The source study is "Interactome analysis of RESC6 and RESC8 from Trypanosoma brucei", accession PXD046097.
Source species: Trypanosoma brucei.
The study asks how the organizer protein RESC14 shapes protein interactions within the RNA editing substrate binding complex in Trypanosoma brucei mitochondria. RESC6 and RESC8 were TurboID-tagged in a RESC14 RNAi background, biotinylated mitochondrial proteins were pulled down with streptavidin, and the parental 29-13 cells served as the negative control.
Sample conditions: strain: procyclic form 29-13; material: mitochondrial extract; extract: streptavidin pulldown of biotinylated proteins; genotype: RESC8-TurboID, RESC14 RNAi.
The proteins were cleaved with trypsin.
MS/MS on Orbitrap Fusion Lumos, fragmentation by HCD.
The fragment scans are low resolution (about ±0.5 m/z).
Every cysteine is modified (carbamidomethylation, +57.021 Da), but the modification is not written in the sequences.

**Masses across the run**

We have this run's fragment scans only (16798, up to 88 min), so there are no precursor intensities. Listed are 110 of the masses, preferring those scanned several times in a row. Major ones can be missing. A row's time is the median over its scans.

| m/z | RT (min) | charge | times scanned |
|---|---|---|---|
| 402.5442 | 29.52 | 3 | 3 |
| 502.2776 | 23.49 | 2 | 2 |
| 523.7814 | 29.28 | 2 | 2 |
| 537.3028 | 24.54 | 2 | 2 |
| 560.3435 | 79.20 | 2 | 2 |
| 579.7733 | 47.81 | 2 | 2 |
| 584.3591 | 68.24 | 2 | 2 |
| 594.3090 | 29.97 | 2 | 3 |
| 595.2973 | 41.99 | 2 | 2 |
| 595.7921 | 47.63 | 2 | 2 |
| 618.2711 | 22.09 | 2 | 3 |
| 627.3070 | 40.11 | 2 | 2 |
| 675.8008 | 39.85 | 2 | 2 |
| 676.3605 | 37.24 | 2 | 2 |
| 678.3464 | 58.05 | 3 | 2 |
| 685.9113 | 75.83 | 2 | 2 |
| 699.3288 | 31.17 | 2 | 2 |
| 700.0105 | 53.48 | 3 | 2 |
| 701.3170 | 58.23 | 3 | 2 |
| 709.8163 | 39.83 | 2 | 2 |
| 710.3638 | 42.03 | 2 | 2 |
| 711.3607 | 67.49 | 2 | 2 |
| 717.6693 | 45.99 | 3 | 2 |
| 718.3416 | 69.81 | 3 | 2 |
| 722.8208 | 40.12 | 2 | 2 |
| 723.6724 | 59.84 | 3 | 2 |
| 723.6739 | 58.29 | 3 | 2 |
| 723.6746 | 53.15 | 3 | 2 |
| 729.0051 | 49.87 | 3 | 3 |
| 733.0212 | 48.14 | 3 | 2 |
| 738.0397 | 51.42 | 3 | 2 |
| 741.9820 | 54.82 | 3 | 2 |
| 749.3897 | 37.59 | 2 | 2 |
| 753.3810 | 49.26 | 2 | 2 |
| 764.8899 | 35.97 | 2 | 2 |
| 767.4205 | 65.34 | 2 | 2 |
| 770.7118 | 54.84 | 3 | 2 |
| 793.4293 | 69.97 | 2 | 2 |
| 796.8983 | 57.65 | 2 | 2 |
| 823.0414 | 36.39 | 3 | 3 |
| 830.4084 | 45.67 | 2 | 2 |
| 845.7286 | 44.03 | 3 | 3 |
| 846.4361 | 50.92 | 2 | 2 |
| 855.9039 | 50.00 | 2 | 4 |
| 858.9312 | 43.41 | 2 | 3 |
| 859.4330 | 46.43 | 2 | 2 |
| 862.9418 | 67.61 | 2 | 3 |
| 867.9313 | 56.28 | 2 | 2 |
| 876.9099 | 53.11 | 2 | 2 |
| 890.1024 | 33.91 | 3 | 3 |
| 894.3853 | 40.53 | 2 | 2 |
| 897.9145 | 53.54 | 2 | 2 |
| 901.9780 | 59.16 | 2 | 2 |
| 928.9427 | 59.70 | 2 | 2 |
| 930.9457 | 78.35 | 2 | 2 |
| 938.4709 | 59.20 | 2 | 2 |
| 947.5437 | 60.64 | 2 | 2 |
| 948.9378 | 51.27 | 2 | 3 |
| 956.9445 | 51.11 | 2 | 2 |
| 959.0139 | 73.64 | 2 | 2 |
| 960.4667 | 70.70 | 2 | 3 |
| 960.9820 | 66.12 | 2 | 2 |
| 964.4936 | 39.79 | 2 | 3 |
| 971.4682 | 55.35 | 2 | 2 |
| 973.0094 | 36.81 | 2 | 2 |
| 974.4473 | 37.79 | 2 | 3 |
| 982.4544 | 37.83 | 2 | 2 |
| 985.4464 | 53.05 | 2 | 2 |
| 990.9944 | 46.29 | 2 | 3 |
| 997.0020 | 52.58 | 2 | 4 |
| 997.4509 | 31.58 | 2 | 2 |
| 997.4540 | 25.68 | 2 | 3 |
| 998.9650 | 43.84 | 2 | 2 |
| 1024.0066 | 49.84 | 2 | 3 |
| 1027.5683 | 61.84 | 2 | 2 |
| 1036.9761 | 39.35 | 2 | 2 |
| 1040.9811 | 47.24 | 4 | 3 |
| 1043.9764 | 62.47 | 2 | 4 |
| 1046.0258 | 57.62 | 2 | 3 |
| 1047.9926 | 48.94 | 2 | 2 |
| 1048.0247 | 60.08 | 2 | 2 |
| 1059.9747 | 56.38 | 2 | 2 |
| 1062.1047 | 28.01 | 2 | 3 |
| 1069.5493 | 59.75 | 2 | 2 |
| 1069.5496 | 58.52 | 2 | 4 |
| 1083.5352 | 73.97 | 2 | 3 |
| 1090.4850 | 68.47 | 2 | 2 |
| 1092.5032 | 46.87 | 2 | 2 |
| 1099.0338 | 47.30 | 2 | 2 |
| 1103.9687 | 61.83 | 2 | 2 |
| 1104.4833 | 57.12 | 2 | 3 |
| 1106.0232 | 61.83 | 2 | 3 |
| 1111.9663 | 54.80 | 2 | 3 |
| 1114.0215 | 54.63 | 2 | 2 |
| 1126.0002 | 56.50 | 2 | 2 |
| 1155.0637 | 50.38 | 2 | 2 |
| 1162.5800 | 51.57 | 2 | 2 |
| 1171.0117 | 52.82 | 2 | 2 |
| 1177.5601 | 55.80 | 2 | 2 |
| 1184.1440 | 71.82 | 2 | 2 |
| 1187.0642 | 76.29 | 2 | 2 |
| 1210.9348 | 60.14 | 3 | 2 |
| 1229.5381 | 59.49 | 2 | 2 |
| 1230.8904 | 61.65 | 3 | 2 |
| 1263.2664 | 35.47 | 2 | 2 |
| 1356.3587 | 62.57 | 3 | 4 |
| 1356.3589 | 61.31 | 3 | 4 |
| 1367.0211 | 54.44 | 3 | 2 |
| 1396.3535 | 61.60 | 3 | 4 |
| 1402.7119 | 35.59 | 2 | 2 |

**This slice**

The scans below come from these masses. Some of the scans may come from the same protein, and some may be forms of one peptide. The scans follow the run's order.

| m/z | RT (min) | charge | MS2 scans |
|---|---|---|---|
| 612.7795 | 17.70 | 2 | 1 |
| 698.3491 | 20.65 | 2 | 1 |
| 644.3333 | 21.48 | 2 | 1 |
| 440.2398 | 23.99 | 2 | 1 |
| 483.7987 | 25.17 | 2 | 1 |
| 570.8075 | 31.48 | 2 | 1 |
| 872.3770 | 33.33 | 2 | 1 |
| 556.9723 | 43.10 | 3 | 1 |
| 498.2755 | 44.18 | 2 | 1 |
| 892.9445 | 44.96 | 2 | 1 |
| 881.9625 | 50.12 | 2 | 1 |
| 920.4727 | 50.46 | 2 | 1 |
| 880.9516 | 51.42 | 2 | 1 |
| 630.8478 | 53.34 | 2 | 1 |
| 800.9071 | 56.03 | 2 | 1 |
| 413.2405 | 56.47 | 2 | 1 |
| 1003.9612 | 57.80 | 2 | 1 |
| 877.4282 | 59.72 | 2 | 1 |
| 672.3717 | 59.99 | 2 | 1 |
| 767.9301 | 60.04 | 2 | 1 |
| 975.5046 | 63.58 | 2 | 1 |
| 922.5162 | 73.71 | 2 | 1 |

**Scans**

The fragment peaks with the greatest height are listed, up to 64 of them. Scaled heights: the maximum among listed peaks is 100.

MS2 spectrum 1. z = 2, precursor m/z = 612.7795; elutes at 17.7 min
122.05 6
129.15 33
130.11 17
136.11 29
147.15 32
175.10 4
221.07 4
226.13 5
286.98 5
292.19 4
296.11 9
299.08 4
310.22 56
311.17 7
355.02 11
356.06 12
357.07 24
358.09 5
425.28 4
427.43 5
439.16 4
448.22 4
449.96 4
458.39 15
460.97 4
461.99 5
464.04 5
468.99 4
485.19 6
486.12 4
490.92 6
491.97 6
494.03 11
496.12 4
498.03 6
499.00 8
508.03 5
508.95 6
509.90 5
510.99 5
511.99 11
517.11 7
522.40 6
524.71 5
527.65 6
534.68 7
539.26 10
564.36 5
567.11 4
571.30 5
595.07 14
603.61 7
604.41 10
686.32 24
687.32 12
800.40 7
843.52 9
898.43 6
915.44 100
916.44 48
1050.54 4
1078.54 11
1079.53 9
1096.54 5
Fragment matches:
147.15 → y1
310.22 → y2
539.26 → y4
499.00 → y8++
571.30 → b5
686.32 → b6
800.40 → b7
915.44 → b8
458.39 → b8++
1078.54 → b9
129.15 → y1-H2O
292.19 → y2-H2O
898.43 → b8-NH3
136.11 → Y immonium
687.32 → b6 13C
916.44 → b8 13C
1079.53 → b9 13C
Likeliest peptide: VERGEDNDYK
Confidence: 99%

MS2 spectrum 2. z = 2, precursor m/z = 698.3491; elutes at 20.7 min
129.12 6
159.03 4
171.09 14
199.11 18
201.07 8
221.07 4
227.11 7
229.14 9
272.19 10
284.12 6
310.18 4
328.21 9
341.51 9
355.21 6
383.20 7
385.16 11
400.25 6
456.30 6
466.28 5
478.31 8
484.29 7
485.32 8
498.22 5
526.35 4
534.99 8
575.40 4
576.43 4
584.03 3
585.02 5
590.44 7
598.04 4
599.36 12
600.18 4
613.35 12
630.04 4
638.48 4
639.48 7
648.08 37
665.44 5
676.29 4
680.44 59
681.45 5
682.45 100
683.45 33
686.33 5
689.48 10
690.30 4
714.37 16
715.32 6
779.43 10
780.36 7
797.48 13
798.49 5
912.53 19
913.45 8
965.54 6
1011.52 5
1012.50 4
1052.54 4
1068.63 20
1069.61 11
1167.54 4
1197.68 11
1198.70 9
Fragment matches:
272.19 → y2
400.25 → y3
682.45 → y6
797.48 → y7
912.53 → y8
1011.52 → y9
1068.63 → y10
534.99 → y10++
1197.68 → y11
648.08 → y12++
199.11 → b2
328.21 → b3
385.16 → b4
484.29 → b5
599.36 → b6
714.37 → b7
665.44 → y6-NH3
779.43 → y7-H2O
310.18 → b3-H2O
466.28 → b5-H2O
171.09 → a2
456.30 → a5
686.33 → a7
689.48 → precursor-H2O++
600.18 → b6 13C
683.45 → y6 13C
715.32 → b7 13C
798.49 → y7 13C
913.45 → y8 13C
1012.50 → y9 13C
1069.61 → y10 13C
1198.70 → y11 13C
Likeliest peptide: TPEGVDDPGQKPR
Confidence: 99%

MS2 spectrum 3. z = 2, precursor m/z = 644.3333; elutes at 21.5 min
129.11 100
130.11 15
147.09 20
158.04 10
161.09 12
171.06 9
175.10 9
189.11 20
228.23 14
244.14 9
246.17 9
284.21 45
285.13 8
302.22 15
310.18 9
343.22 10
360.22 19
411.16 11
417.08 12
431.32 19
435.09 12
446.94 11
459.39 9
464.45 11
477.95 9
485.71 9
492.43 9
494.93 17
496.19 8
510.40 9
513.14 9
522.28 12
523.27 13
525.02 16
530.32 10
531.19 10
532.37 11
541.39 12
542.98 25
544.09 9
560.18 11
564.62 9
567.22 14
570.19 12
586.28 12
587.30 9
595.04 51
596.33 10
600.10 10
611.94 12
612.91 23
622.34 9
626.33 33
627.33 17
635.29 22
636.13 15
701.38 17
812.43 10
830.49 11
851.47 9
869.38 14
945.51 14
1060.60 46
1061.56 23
Fragment matches:
147.09 → y1
246.17 → y2
360.22 → y3
431.32 → y4
530.32 → y5
701.38 → y7
830.49 → y8
945.51 → y9
1060.60 → y10
595.04 → y11++
228.23 → b2
343.22 → b3
129.11 → y1-H2O
812.43 → y8-H2O
570.19 → b5-NH3
626.33 → b6-H2O
635.29 → precursor-H2O++
1061.56 → y10 13C
Likeliest peptide: VKDDEGNVANVK
Confidence: 99%

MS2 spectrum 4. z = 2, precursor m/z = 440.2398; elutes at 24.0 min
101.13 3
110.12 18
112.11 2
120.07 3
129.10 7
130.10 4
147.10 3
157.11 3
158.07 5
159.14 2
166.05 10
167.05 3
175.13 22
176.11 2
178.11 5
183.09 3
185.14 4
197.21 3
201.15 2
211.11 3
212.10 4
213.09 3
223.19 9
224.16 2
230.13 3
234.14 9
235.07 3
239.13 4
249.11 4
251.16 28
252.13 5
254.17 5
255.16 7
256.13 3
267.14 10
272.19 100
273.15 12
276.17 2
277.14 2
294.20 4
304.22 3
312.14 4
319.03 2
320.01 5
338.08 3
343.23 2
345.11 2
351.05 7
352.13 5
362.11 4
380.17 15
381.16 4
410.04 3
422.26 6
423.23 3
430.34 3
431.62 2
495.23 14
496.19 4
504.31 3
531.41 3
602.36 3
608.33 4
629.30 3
Fragment matches:
175.13 → y1
272.19 → y2
629.30 → y5
251.16 → b2
380.17 → b3
608.33 → b5
234.14 → b2-NH3
362.11 → b3-H2O
223.19 → a2
110.12 → H immonium
381.16 → b3 13C
Likeliest peptide: LHEIDPR
Confidence: 90%

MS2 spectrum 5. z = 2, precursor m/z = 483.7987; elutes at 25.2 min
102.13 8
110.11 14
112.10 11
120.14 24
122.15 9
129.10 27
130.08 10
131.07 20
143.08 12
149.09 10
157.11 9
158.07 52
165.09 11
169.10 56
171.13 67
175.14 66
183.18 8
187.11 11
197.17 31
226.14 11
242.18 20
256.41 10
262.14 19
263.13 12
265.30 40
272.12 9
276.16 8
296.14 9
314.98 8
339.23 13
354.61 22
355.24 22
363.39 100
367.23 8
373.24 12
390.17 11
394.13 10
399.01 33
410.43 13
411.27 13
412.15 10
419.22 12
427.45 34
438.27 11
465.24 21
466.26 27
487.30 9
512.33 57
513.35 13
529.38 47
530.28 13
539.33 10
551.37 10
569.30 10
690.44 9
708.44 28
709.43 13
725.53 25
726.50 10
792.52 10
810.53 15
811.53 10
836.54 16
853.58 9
Fragment matches:
175.14 → y1
529.38 → y4
265.30 → y4++
725.53 → y6
363.39 → y6++
399.01 → y7++
853.58 → y8
427.45 → y8++
171.13 → b2
242.18 → b3
339.23 → b4
438.27 → b5
792.52 → b8
157.11 → y1-H2O
158.07 → y1-NH3
512.33 → y4-NH3
708.44 → y6-NH3
836.54 → y8-NH3
143.08 → a2
513.35 → y4-NH3 13C
530.28 → y4 13C
709.43 → y6-NH3 13C
726.50 → y6 13C
Likeliest peptide: LGAPVPTRR
Confidence: 99%

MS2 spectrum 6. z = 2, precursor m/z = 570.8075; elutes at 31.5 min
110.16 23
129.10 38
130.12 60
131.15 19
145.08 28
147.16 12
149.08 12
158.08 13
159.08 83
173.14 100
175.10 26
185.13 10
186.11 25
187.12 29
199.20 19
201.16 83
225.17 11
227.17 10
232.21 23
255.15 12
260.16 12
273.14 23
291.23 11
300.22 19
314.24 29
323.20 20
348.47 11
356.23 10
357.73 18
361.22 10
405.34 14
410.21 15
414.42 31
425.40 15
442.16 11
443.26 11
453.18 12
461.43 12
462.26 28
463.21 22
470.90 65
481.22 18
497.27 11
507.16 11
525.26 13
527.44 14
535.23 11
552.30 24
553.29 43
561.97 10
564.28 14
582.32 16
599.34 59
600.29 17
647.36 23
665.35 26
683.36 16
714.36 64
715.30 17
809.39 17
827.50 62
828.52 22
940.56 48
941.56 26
Fragment matches:
175.10 → y1
232.21 → y2
361.22 → y3
462.26 → y4
599.34 → y5
300.22 → y5++
714.36 → y6
357.73 → y6++
827.50 → y7
414.42 → y7++
940.56 → y8
470.90 → y8++
527.44 → y9++
201.16 → b2
314.24 → b3
582.32 → y5-NH3
809.39 → y7-H2O
173.14 → a2
561.97 → precursor-H2O++
110.16 → H immonium
600.29 → y5 13C
715.30 → y6 13C
828.52 → y7 13C
941.56 → y8 13C
Likeliest peptide: SILLDHTEGR
Confidence: 99%

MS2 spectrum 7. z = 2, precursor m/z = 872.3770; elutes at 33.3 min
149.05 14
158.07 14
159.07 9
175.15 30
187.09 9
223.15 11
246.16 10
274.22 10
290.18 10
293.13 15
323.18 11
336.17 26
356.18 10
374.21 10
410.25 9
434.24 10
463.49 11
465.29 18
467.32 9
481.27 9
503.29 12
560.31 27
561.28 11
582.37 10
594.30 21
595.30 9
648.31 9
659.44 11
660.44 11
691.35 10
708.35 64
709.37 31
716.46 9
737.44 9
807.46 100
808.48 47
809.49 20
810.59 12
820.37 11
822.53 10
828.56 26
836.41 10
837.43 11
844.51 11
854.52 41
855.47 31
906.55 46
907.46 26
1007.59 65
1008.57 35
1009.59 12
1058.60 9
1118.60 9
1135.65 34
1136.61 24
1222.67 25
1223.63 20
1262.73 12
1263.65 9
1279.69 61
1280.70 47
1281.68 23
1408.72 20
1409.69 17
Fragment matches:
175.15 → y1
274.22 → y2
434.24 → y3
594.30 → y4
708.35 → y5
807.46 → y6
906.55 → y7
1007.59 → y8
1135.65 → y9
1222.67 → y10
1279.69 → y11
1408.72 → y12
336.17 → b3
465.29 → b4
737.44 → b7
691.35 → y5-NH3
1118.60 → y9-NH3
820.37 → b8-H2O
595.30 → y4 13C
709.37 → y5 13C
808.48 → y6 13C
907.46 → y7 13C
1008.57 → y8 13C
1136.61 → y9 13C
1223.63 → y10 13C
1280.70 → y11 13C
1409.69 → y12 13C
Likeliest peptide: DGYEGSQTVVNCCVR
Confidence: 99%

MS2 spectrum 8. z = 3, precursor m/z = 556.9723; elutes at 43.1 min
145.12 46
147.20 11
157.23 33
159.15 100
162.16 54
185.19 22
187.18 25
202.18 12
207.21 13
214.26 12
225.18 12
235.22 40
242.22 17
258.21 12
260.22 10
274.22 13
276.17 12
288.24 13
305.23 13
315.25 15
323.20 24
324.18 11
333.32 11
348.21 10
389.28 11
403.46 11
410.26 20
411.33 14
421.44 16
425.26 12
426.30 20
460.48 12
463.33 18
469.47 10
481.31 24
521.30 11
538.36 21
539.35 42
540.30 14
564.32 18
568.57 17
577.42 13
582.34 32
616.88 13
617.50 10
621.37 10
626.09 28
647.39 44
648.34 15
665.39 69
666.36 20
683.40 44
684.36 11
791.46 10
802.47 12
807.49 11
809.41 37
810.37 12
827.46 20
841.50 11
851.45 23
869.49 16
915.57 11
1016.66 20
Fragment matches:
147.20 → y1
276.17 → y2
389.28 → y3
802.47 → y8
915.57 → y9
1016.66 → y10
577.42 → y11++
626.09 → y12++
185.19 → b2
348.21 → b3
157.23 → a2
Likeliest peptide: IAYAPHTIAEAAAIEK
Confidence: 99%

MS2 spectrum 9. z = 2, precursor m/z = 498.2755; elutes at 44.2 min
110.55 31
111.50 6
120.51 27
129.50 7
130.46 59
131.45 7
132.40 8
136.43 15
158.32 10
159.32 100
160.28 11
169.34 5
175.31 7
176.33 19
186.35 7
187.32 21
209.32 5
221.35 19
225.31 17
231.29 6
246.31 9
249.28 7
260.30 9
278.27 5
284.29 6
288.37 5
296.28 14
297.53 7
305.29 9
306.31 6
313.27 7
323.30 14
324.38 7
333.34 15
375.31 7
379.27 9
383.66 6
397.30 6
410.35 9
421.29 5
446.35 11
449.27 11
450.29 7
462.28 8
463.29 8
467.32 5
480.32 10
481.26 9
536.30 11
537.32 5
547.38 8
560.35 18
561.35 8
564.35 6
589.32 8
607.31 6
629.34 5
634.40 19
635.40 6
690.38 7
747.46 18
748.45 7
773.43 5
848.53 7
Fragment matches:
333.34 → y3
446.35 → y4
547.38 → y5
634.40 → y6
747.46 → y7
848.53 → y8
249.28 → b2
449.27 → b4
231.29 → b2-H2O
421.29 → a4
748.45 → y7 13C
Likeliest peptide: FTISTLGEK
Confidence: 99%

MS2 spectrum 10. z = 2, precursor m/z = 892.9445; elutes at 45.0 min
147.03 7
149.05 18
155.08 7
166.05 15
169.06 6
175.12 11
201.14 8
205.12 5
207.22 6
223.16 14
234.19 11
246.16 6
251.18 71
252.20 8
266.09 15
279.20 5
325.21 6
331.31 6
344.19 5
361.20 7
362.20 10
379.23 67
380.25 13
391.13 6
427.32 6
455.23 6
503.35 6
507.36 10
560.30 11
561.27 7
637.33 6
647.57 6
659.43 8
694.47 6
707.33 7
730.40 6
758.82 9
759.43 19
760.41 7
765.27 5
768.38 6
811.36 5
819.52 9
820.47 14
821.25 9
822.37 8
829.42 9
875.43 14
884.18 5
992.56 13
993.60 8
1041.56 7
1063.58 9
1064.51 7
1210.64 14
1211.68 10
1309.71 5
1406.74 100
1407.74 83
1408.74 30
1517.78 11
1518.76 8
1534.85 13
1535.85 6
Fragment matches:
175.12 → y1
507.36 → y4
707.33 → y6
820.47 → y7
992.56 → y9
1063.58 → y10
1210.64 → y11
1309.71 → y12
1406.74 → y13
1534.85 → y14
251.18 → b2
379.23 → b3
1517.78 → y14-NH3
234.19 → b2-NH3
361.20 → b3-H2O
362.20 → b3-NH3
223.16 → a2
694.47 → a6
884.18 → precursor-H2O++
380.25 → b3 13C
993.60 → y9 13C
1064.51 → y10 13C
1211.68 → y11 13C
1407.74 → y13 13C
1518.76 → y14-NH3 13C
1535.85 → y14 13C
Likeliest peptide: IHQPVFAGDLAEATCR
Confidence: 99%

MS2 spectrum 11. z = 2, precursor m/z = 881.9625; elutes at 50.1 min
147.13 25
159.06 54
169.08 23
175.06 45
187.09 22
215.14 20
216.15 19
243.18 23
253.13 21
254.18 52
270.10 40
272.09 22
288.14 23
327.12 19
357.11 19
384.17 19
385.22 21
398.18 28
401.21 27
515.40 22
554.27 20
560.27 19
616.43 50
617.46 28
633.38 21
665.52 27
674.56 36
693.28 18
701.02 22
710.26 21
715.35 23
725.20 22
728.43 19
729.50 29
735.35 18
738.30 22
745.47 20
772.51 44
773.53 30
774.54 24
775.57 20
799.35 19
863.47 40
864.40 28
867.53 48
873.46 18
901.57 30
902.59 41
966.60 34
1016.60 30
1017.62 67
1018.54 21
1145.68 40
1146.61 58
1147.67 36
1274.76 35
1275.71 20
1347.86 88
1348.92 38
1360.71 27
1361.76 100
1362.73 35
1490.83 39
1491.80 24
Fragment matches:
175.06 → y1
288.14 → y2
401.21 → y3
745.47 → y7
1147.67 → y11
187.09 → b2
385.22 → b4
1017.62 → b10
1361.76 → b14
728.43 → y7-NH3
1360.71 → y13-NH3
169.08 → b2-H2O
799.35 → b8-H2O
159.06 → a2
1018.54 → b10 13C
1362.73 → b14 13C
Likeliest peptide: EGVVTETTISGTDAIIR as its M+1 isotope
Confidence: 65%
Other contenders: TLKTGDEQSVERMLR, probability 15%
Different peptides fit this precursor.

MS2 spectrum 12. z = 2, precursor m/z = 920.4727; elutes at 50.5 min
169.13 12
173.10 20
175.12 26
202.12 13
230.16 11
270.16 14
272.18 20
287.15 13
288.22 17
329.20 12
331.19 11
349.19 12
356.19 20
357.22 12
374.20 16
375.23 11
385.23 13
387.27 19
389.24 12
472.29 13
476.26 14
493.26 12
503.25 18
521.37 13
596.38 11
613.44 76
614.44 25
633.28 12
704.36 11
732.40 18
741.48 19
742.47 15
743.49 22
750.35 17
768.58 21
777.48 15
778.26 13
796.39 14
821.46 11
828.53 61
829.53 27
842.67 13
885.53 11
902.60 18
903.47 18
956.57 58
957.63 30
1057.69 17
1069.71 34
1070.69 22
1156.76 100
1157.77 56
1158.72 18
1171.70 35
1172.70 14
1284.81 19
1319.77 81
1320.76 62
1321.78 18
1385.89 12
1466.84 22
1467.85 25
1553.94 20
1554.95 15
Fragment matches:
175.12 → y1
288.22 → y2
387.27 → y3
613.44 → y5
741.48 → y6
828.53 → y7
956.57 → y8
1069.71 → y9
1156.76 → y10
1319.77 → y11
1466.84 → y12
1553.94 → y13
777.48 → y13++
173.10 → b2
287.15 → b3
374.20 → b4
521.37 → b5
596.38 → y5-NH3
270.16 → b3-NH3
356.19 → b4-H2O
503.25 → b5-H2O
493.26 → a5
743.49 → a7
614.44 → y5 13C
829.53 → y7 13C
957.63 → y8 13C
1070.69 → y9 13C
1157.77 → y10 13C
1320.76 → y11 13C
1467.85 → y12 13C
1554.95 → y13 13C
Likeliest peptide: TANSFYSLQSQPEVLR
Confidence: 99%

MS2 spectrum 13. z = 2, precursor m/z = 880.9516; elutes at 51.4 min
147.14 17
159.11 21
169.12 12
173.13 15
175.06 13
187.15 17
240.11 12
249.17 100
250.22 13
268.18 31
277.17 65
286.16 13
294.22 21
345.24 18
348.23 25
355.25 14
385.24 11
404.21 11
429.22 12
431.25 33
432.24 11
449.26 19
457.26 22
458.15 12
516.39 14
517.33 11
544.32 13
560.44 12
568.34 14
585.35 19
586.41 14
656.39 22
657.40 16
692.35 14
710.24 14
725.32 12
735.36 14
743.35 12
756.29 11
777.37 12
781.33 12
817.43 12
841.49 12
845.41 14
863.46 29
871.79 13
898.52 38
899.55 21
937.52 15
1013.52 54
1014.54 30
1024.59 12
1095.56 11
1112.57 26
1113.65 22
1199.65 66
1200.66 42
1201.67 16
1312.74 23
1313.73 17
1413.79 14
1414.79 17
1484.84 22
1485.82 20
Fragment matches:
147.14 → y1
294.22 → y2
457.26 → y3
585.35 → y4
656.39 → y5
841.49 → y7
898.52 → y8
1013.52 → y9
1112.57 → y10
1199.65 → y11
1312.74 → y12
1413.79 → y13
1484.84 → y14
277.17 → b2
348.23 → b3
449.26 → b4
863.46 → b8
568.34 → y4-NH3
1095.56 → y10-NH3
431.25 → b4-H2O
544.32 → b5-H2O
845.41 → b8-H2O
249.17 → a2
432.24 → b4-H2O 13C
899.55 → y8 13C
1014.54 → y9 13C
1113.65 → y10 13C
1200.66 → y11 13C
1313.73 → y12 13C
1485.82 → y14 13C
Likeliest peptide: YIATLSVDGGQAQYFK
Confidence: 99%

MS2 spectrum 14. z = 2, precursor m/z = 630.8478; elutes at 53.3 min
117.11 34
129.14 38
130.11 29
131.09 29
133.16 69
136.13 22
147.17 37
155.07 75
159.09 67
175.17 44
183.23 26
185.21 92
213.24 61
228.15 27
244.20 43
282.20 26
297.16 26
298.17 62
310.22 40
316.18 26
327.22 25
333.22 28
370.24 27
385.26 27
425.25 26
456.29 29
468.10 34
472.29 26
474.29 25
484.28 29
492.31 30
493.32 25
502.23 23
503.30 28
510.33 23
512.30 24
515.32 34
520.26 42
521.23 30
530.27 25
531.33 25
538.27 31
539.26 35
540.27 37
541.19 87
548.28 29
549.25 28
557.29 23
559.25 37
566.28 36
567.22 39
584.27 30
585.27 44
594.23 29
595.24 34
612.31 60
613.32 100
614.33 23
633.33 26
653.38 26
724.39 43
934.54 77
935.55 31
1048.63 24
Fragment matches:
147.17 → y1
310.22 → y2
425.25 → y3
540.27 → y4
653.38 → y5
724.39 → y6
934.54 → y8
1048.63 → y9
213.24 → b2
327.22 → b3
129.14 → y1-H2O
185.21 → a2
136.13 → Y immonium
935.55 → y8 13C
Likeliest peptide: VLNPLAIDDYK
Confidence: 99%

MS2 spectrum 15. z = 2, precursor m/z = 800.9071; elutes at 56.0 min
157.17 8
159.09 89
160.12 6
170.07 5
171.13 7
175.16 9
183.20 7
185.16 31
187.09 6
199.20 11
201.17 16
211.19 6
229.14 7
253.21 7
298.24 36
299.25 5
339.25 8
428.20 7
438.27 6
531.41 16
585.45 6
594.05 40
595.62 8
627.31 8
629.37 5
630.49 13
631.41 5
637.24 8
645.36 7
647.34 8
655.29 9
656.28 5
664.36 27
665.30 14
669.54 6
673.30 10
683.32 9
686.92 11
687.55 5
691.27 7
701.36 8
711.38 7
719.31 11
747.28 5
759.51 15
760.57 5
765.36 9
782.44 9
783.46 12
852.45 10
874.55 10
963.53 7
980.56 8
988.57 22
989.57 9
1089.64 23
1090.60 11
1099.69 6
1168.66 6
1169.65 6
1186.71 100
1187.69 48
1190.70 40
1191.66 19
Fragment matches:
175.16 → y1
531.41 → y5
630.49 → y6
759.51 → y7
874.55 → y8
988.57 → y9
1089.64 → y10
1186.71 → y11
594.05 → y11++
686.92 → y12++
229.14 → b2
157.17 → y1-H2O
1168.66 → y11-H2O
1169.65 → y11-NH3
211.19 → b2-H2O
201.17 → a2
585.45 → a5
159.09 → W immonium
631.41 → y6 13C
760.57 → y7 13C
989.57 → y9 13C
1090.60 → y10 13C
1187.69 → y11 13C
Likeliest peptide: DIWPTNDEVSAVVR
Confidence: 99%

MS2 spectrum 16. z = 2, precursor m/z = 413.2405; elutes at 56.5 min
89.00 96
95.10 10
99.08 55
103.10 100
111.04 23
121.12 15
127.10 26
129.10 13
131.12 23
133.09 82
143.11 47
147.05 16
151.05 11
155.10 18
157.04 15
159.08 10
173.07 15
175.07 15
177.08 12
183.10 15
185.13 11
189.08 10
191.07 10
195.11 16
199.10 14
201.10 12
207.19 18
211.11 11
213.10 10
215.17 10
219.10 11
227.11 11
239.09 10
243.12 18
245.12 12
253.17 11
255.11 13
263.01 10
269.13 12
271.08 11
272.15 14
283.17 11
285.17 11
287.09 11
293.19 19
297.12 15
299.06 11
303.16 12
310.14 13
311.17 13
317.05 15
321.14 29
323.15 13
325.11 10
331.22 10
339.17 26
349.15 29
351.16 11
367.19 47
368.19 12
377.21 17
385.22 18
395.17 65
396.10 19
Fragment matches: nothing assigned
Likeliest peptide: unknown

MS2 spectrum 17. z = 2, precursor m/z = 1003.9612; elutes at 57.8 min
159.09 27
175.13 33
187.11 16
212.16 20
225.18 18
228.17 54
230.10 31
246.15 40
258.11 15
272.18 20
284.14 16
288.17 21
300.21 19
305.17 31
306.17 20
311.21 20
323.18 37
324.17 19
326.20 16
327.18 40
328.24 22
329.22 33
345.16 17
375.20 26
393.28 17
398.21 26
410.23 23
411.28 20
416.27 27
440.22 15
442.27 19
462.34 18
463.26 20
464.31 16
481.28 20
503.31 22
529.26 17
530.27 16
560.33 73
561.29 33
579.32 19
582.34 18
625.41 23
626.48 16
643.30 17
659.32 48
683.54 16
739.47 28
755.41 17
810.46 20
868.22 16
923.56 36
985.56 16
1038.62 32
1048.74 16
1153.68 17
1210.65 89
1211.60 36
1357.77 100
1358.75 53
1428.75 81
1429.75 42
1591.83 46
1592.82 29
Fragment matches:
175.13 → y1
288.17 → y2
375.20 → y3
462.34 → y4
625.41 → y5
739.47 → y6
810.46 → y7
923.56 → y8
1038.62 → y9
1153.68 → y10
1210.65 → y11
1357.77 → y12
1428.75 → y13
1591.83 → y14
187.11 → b2
258.11 → b3
345.16 → b4
416.27 → b5
579.32 → b6
327.18 → b4-H2O
398.21 → b5-H2O
159.09 → a2
230.10 → a3
1211.60 → y11 13C
1358.75 → y12 13C
1429.75 → y13 13C
1592.82 → y14 13C
Likeliest peptide: ADASAYAFGDDLANYSSLR
Confidence: 99%

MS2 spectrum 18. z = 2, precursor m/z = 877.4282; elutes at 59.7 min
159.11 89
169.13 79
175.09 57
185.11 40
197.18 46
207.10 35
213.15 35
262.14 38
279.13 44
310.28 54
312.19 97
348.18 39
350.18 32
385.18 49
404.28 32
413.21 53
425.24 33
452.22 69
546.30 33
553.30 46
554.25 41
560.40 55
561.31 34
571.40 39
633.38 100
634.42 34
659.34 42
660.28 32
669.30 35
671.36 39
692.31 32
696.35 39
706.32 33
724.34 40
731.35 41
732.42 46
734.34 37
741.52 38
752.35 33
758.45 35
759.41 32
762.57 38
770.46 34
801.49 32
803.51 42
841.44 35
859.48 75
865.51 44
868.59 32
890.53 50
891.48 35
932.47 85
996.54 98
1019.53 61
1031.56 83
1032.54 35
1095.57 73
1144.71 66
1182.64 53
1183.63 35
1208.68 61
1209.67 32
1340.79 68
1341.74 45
Fragment matches:
175.09 → y1
865.51 → y7
996.54 → y8
1095.57 → y9
1208.68 → y10
350.18 → b3
546.30 → b5
659.34 → b6
758.45 → b7
207.10 → a2
868.59 → precursor-H2O++
1209.67 → y10 13C
Likeliest peptide: AYDPVLVMQQM[Oxidation]GVMR
Confidence: 65%
Other contenders: AYDPVLVMQQMGVM[Oxidation]R, probability 20%
Too few site-determining ions to place the modification firmly.

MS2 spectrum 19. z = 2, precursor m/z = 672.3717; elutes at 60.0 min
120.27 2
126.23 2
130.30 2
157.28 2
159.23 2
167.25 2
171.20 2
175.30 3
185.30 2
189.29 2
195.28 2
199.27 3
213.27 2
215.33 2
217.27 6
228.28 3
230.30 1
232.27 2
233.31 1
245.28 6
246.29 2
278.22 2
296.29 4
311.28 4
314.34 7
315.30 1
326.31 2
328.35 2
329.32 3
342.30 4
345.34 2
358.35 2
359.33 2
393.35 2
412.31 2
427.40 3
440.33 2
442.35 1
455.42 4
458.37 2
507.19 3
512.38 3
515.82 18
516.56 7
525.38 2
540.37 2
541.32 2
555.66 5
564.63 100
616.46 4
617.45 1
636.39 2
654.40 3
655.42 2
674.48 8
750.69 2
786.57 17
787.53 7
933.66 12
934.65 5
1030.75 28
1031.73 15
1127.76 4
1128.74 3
Fragment matches:
175.30 → y1
232.27 → y2
345.34 → y3
458.37 → y4
616.46 → y6
786.57 → y8
933.66 → y9
1030.75 → y10
515.82 → y10++
1127.76 → y11
564.63 → y11++
217.27 → b2
314.34 → b3
199.27 → b2-H2O
296.29 → b3-H2O
393.35 → b4-H2O
540.37 → b5-H2O
189.29 → a2
120.27 → F immonium
617.45 → y6 13C
787.53 → y8 13C
934.65 → y9 13C
1031.73 → y10 13C
1128.74 → y11 13C
Likeliest peptide: ESPPFLGTGLLGR
Confidence: 99%

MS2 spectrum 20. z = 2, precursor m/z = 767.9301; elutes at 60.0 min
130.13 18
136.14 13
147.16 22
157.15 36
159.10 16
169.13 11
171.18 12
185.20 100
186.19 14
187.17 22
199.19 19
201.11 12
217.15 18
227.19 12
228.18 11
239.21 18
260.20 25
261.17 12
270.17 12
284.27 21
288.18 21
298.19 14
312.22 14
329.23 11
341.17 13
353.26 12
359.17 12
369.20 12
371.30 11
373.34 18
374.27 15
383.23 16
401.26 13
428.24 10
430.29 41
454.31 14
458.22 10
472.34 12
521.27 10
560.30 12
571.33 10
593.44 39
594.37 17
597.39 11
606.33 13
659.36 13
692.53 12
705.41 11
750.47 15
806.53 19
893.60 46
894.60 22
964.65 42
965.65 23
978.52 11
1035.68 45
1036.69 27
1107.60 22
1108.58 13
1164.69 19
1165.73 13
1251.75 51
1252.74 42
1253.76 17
Fragment matches:
147.16 → y1
260.20 → y2
373.34 → y3
430.29 → y4
593.44 → y5
692.53 → y6
806.53 → y7
893.60 → y8
964.65 → y9
1035.68 → y10
1164.69 → y11
1251.75 → y12
185.20 → b2
284.27 → b3
371.30 → b4
571.33 → b6
130.13 → y1-NH3
353.26 → b4-H2O
157.15 → a2
472.34 → a5
136.14 → Y immonium
594.37 → y5 13C
894.60 → y8 13C
965.65 → y9 13C
1036.69 → y10 13C
1165.73 → y11 13C
1252.74 → y12 13C
Likeliest peptide: LAVSEAASNVYGLLK
Confidence: 99%

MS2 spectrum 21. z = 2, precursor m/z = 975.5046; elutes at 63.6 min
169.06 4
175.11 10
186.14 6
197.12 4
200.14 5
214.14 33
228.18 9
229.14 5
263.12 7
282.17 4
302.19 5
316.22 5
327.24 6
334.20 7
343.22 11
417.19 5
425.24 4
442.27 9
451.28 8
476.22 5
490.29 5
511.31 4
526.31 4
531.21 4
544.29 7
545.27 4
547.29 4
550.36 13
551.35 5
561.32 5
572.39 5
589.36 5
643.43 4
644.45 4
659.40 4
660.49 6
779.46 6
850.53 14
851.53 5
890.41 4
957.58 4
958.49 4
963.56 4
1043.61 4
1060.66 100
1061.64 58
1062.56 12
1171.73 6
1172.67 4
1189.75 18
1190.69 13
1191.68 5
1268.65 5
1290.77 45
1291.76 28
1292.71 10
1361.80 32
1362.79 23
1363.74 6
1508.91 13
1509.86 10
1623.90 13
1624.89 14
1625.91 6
Fragment matches:
175.11 → y1
451.28 → y3
550.36 → y4
779.46 → y6
850.53 → y7
963.56 → y8
1060.66 → y9
1189.75 → y10
1290.77 → y11
1361.80 → y12
1508.91 → y13
1623.90 → y14
214.14 → b2
327.24 → b3
442.27 → b4
589.36 → b5
660.49 → b6
890.41 → b8
1043.61 → y9-NH3
197.12 → b2-NH3
425.24 → b4-NH3
572.39 → b5-NH3
643.43 → b6-NH3
1268.65 → b12-NH3
186.14 → a2
561.32 → a5
551.35 → y4 13C
851.53 → y7 13C
1061.64 → y9 13C
1190.69 → y10 13C
1291.76 → y11 13C
1362.79 → y12 13C
1509.86 → y13 13C
1624.89 → y14 13C
Likeliest peptide: VNIDFATEPIANDVYLR
Confidence: 99%

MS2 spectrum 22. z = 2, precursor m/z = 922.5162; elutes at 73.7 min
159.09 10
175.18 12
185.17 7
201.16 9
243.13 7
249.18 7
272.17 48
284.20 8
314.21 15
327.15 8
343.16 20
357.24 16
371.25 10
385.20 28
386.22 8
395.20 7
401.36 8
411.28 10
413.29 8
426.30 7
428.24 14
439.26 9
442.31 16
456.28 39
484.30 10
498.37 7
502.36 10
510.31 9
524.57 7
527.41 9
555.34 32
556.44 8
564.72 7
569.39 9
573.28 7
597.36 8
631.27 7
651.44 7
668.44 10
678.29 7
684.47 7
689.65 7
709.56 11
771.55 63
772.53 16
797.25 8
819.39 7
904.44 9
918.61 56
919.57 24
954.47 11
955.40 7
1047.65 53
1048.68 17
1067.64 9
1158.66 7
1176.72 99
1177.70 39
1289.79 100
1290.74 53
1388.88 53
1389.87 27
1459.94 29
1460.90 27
Fragment matches:
175.18 → y1
401.36 → y3
502.36 → y4
771.55 → y7
918.61 → y8
1047.65 → y9
524.57 → y9++
1176.72 → y10
1289.79 → y11
1388.88 → y12
1459.94 → y13
272.17 → b3
385.20 → b4
456.28 → b5
555.34 → b6
668.44 → b7
484.30 → y4-H2O
1158.66 → y10-H2O
439.26 → b5-NH3
651.44 → b7-NH3
357.24 → a4
428.24 → a5
527.41 → a6
386.22 → b4 13C
772.53 → y7 13C
919.57 → y8 13C
1048.68 → y9 13C
1177.70 → y10 13C
1290.74 → y11 13C
1389.87 → y12 13C
1460.90 → y13 13C
Likeliest peptide: AAEIAVLEEFPTATIIR
Confidence: 99%

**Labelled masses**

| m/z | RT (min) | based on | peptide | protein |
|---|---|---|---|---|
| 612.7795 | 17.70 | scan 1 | VERGEDNDYK | Tb04.2H8.690 |
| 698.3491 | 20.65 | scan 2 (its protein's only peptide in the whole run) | TPEGVDDPGQKPR | NADH dehydrogenase subunit NI8M (Q380Z9) (rests on one peptide) |
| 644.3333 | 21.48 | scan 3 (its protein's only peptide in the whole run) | VKDDEGNVANVK | Elongation factor G, mitochondrial (Q38BA0) (rests on one peptide) |
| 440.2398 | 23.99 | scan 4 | LHEIDPR | Aconitate hydratase (Q388J9) |
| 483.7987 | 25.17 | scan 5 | LGAPVPTRR | Tb04.2H8.690 |
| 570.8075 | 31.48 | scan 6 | SILLDHTEGR | Uncharacterized protein (Q38CX2) |
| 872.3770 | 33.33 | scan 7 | DGYEGSQTVVNCCVR | Tb08.11J15.140 |
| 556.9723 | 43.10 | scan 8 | IAYAPHTIAEAAAIEK | 3-beta hydroxysteroid dehydrogenase/isomerase domain-containing protein (Q388N6) |
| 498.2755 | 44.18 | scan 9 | FTISTLGEK | Tb04.2H8.690 |
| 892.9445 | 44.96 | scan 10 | IHQPVFAGDLAEATCR | Uncharacterized protein (Q38CX2) |
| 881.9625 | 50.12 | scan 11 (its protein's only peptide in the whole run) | EGVVTETTISGTDAIIR as its M+1 isotope (uncertain) | Elongation factor G, mitochondrial (Q38BA0), if the peptide is right (rests on one peptide) |
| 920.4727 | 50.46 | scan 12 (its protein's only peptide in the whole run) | TANSFYSLQSQPEVLR | Tb04.29M18.620 (rests on one peptide) |
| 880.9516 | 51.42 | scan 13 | YIATLSVDGGQAQYFK | Aconitate hydratase (Q388J9) |
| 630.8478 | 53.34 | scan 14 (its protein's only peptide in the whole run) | VLNPLAIDDYK | Tb07.13M20.420 (rests on one peptide) |
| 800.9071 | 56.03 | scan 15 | DIWPTNDEVSAVVR | Aconitate hydratase (Q388J9) |
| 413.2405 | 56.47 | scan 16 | not assigned | - |
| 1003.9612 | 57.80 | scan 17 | ADASAYAFGDDLANYSSLR | Tb08.11J15.140 |
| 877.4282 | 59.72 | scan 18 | AYDPVLVMQQM[Oxidation]GVMR (site uncertain) | Tb03.48K5.720 |
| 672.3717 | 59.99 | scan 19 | ESPPFLGTGLLGR | Tb08.11J15.140 |
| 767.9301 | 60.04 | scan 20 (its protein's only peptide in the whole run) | LAVSEAASNVYGLLK | Tb03.28C22.510 (rests on one peptide) |
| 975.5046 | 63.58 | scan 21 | VNIDFATEPIANDVYLR | Aconitate hydratase (Q388J9) |
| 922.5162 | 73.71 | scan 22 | AAEIAVLEEFPTATIIR | Uncharacterized protein (Q38CX2) |

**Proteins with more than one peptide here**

- Scans 1, 5 and 9: 3 peptides of Uncharacterized protein (Tb04.2H8.690, Q583Y4). These scans cover residues 62-70, 88-97 and 246-254 of its 448 residues.
- Scans 4, 13, 15 and 21: 4 peptides of Aconitate hydratase (Tb10.61.2880, Q388J9). These scans cover residues 21-43 and 575-605 of its 897 residues.
- Scans 6, 10 and 22: 3 peptides of Uncharacterized protein (Tb09.244.2620, Q38CX2). These scans cover residues 174-190 and 224-249 of its 373 residues.
- Scans 7, 17 and 19: 3 peptides of Short-chain dehydrogenase, putative (Tb08.11J15.140, Q57YP2). These scans cover residues 54-72, 367-379 and 388-402 of its 474 residues.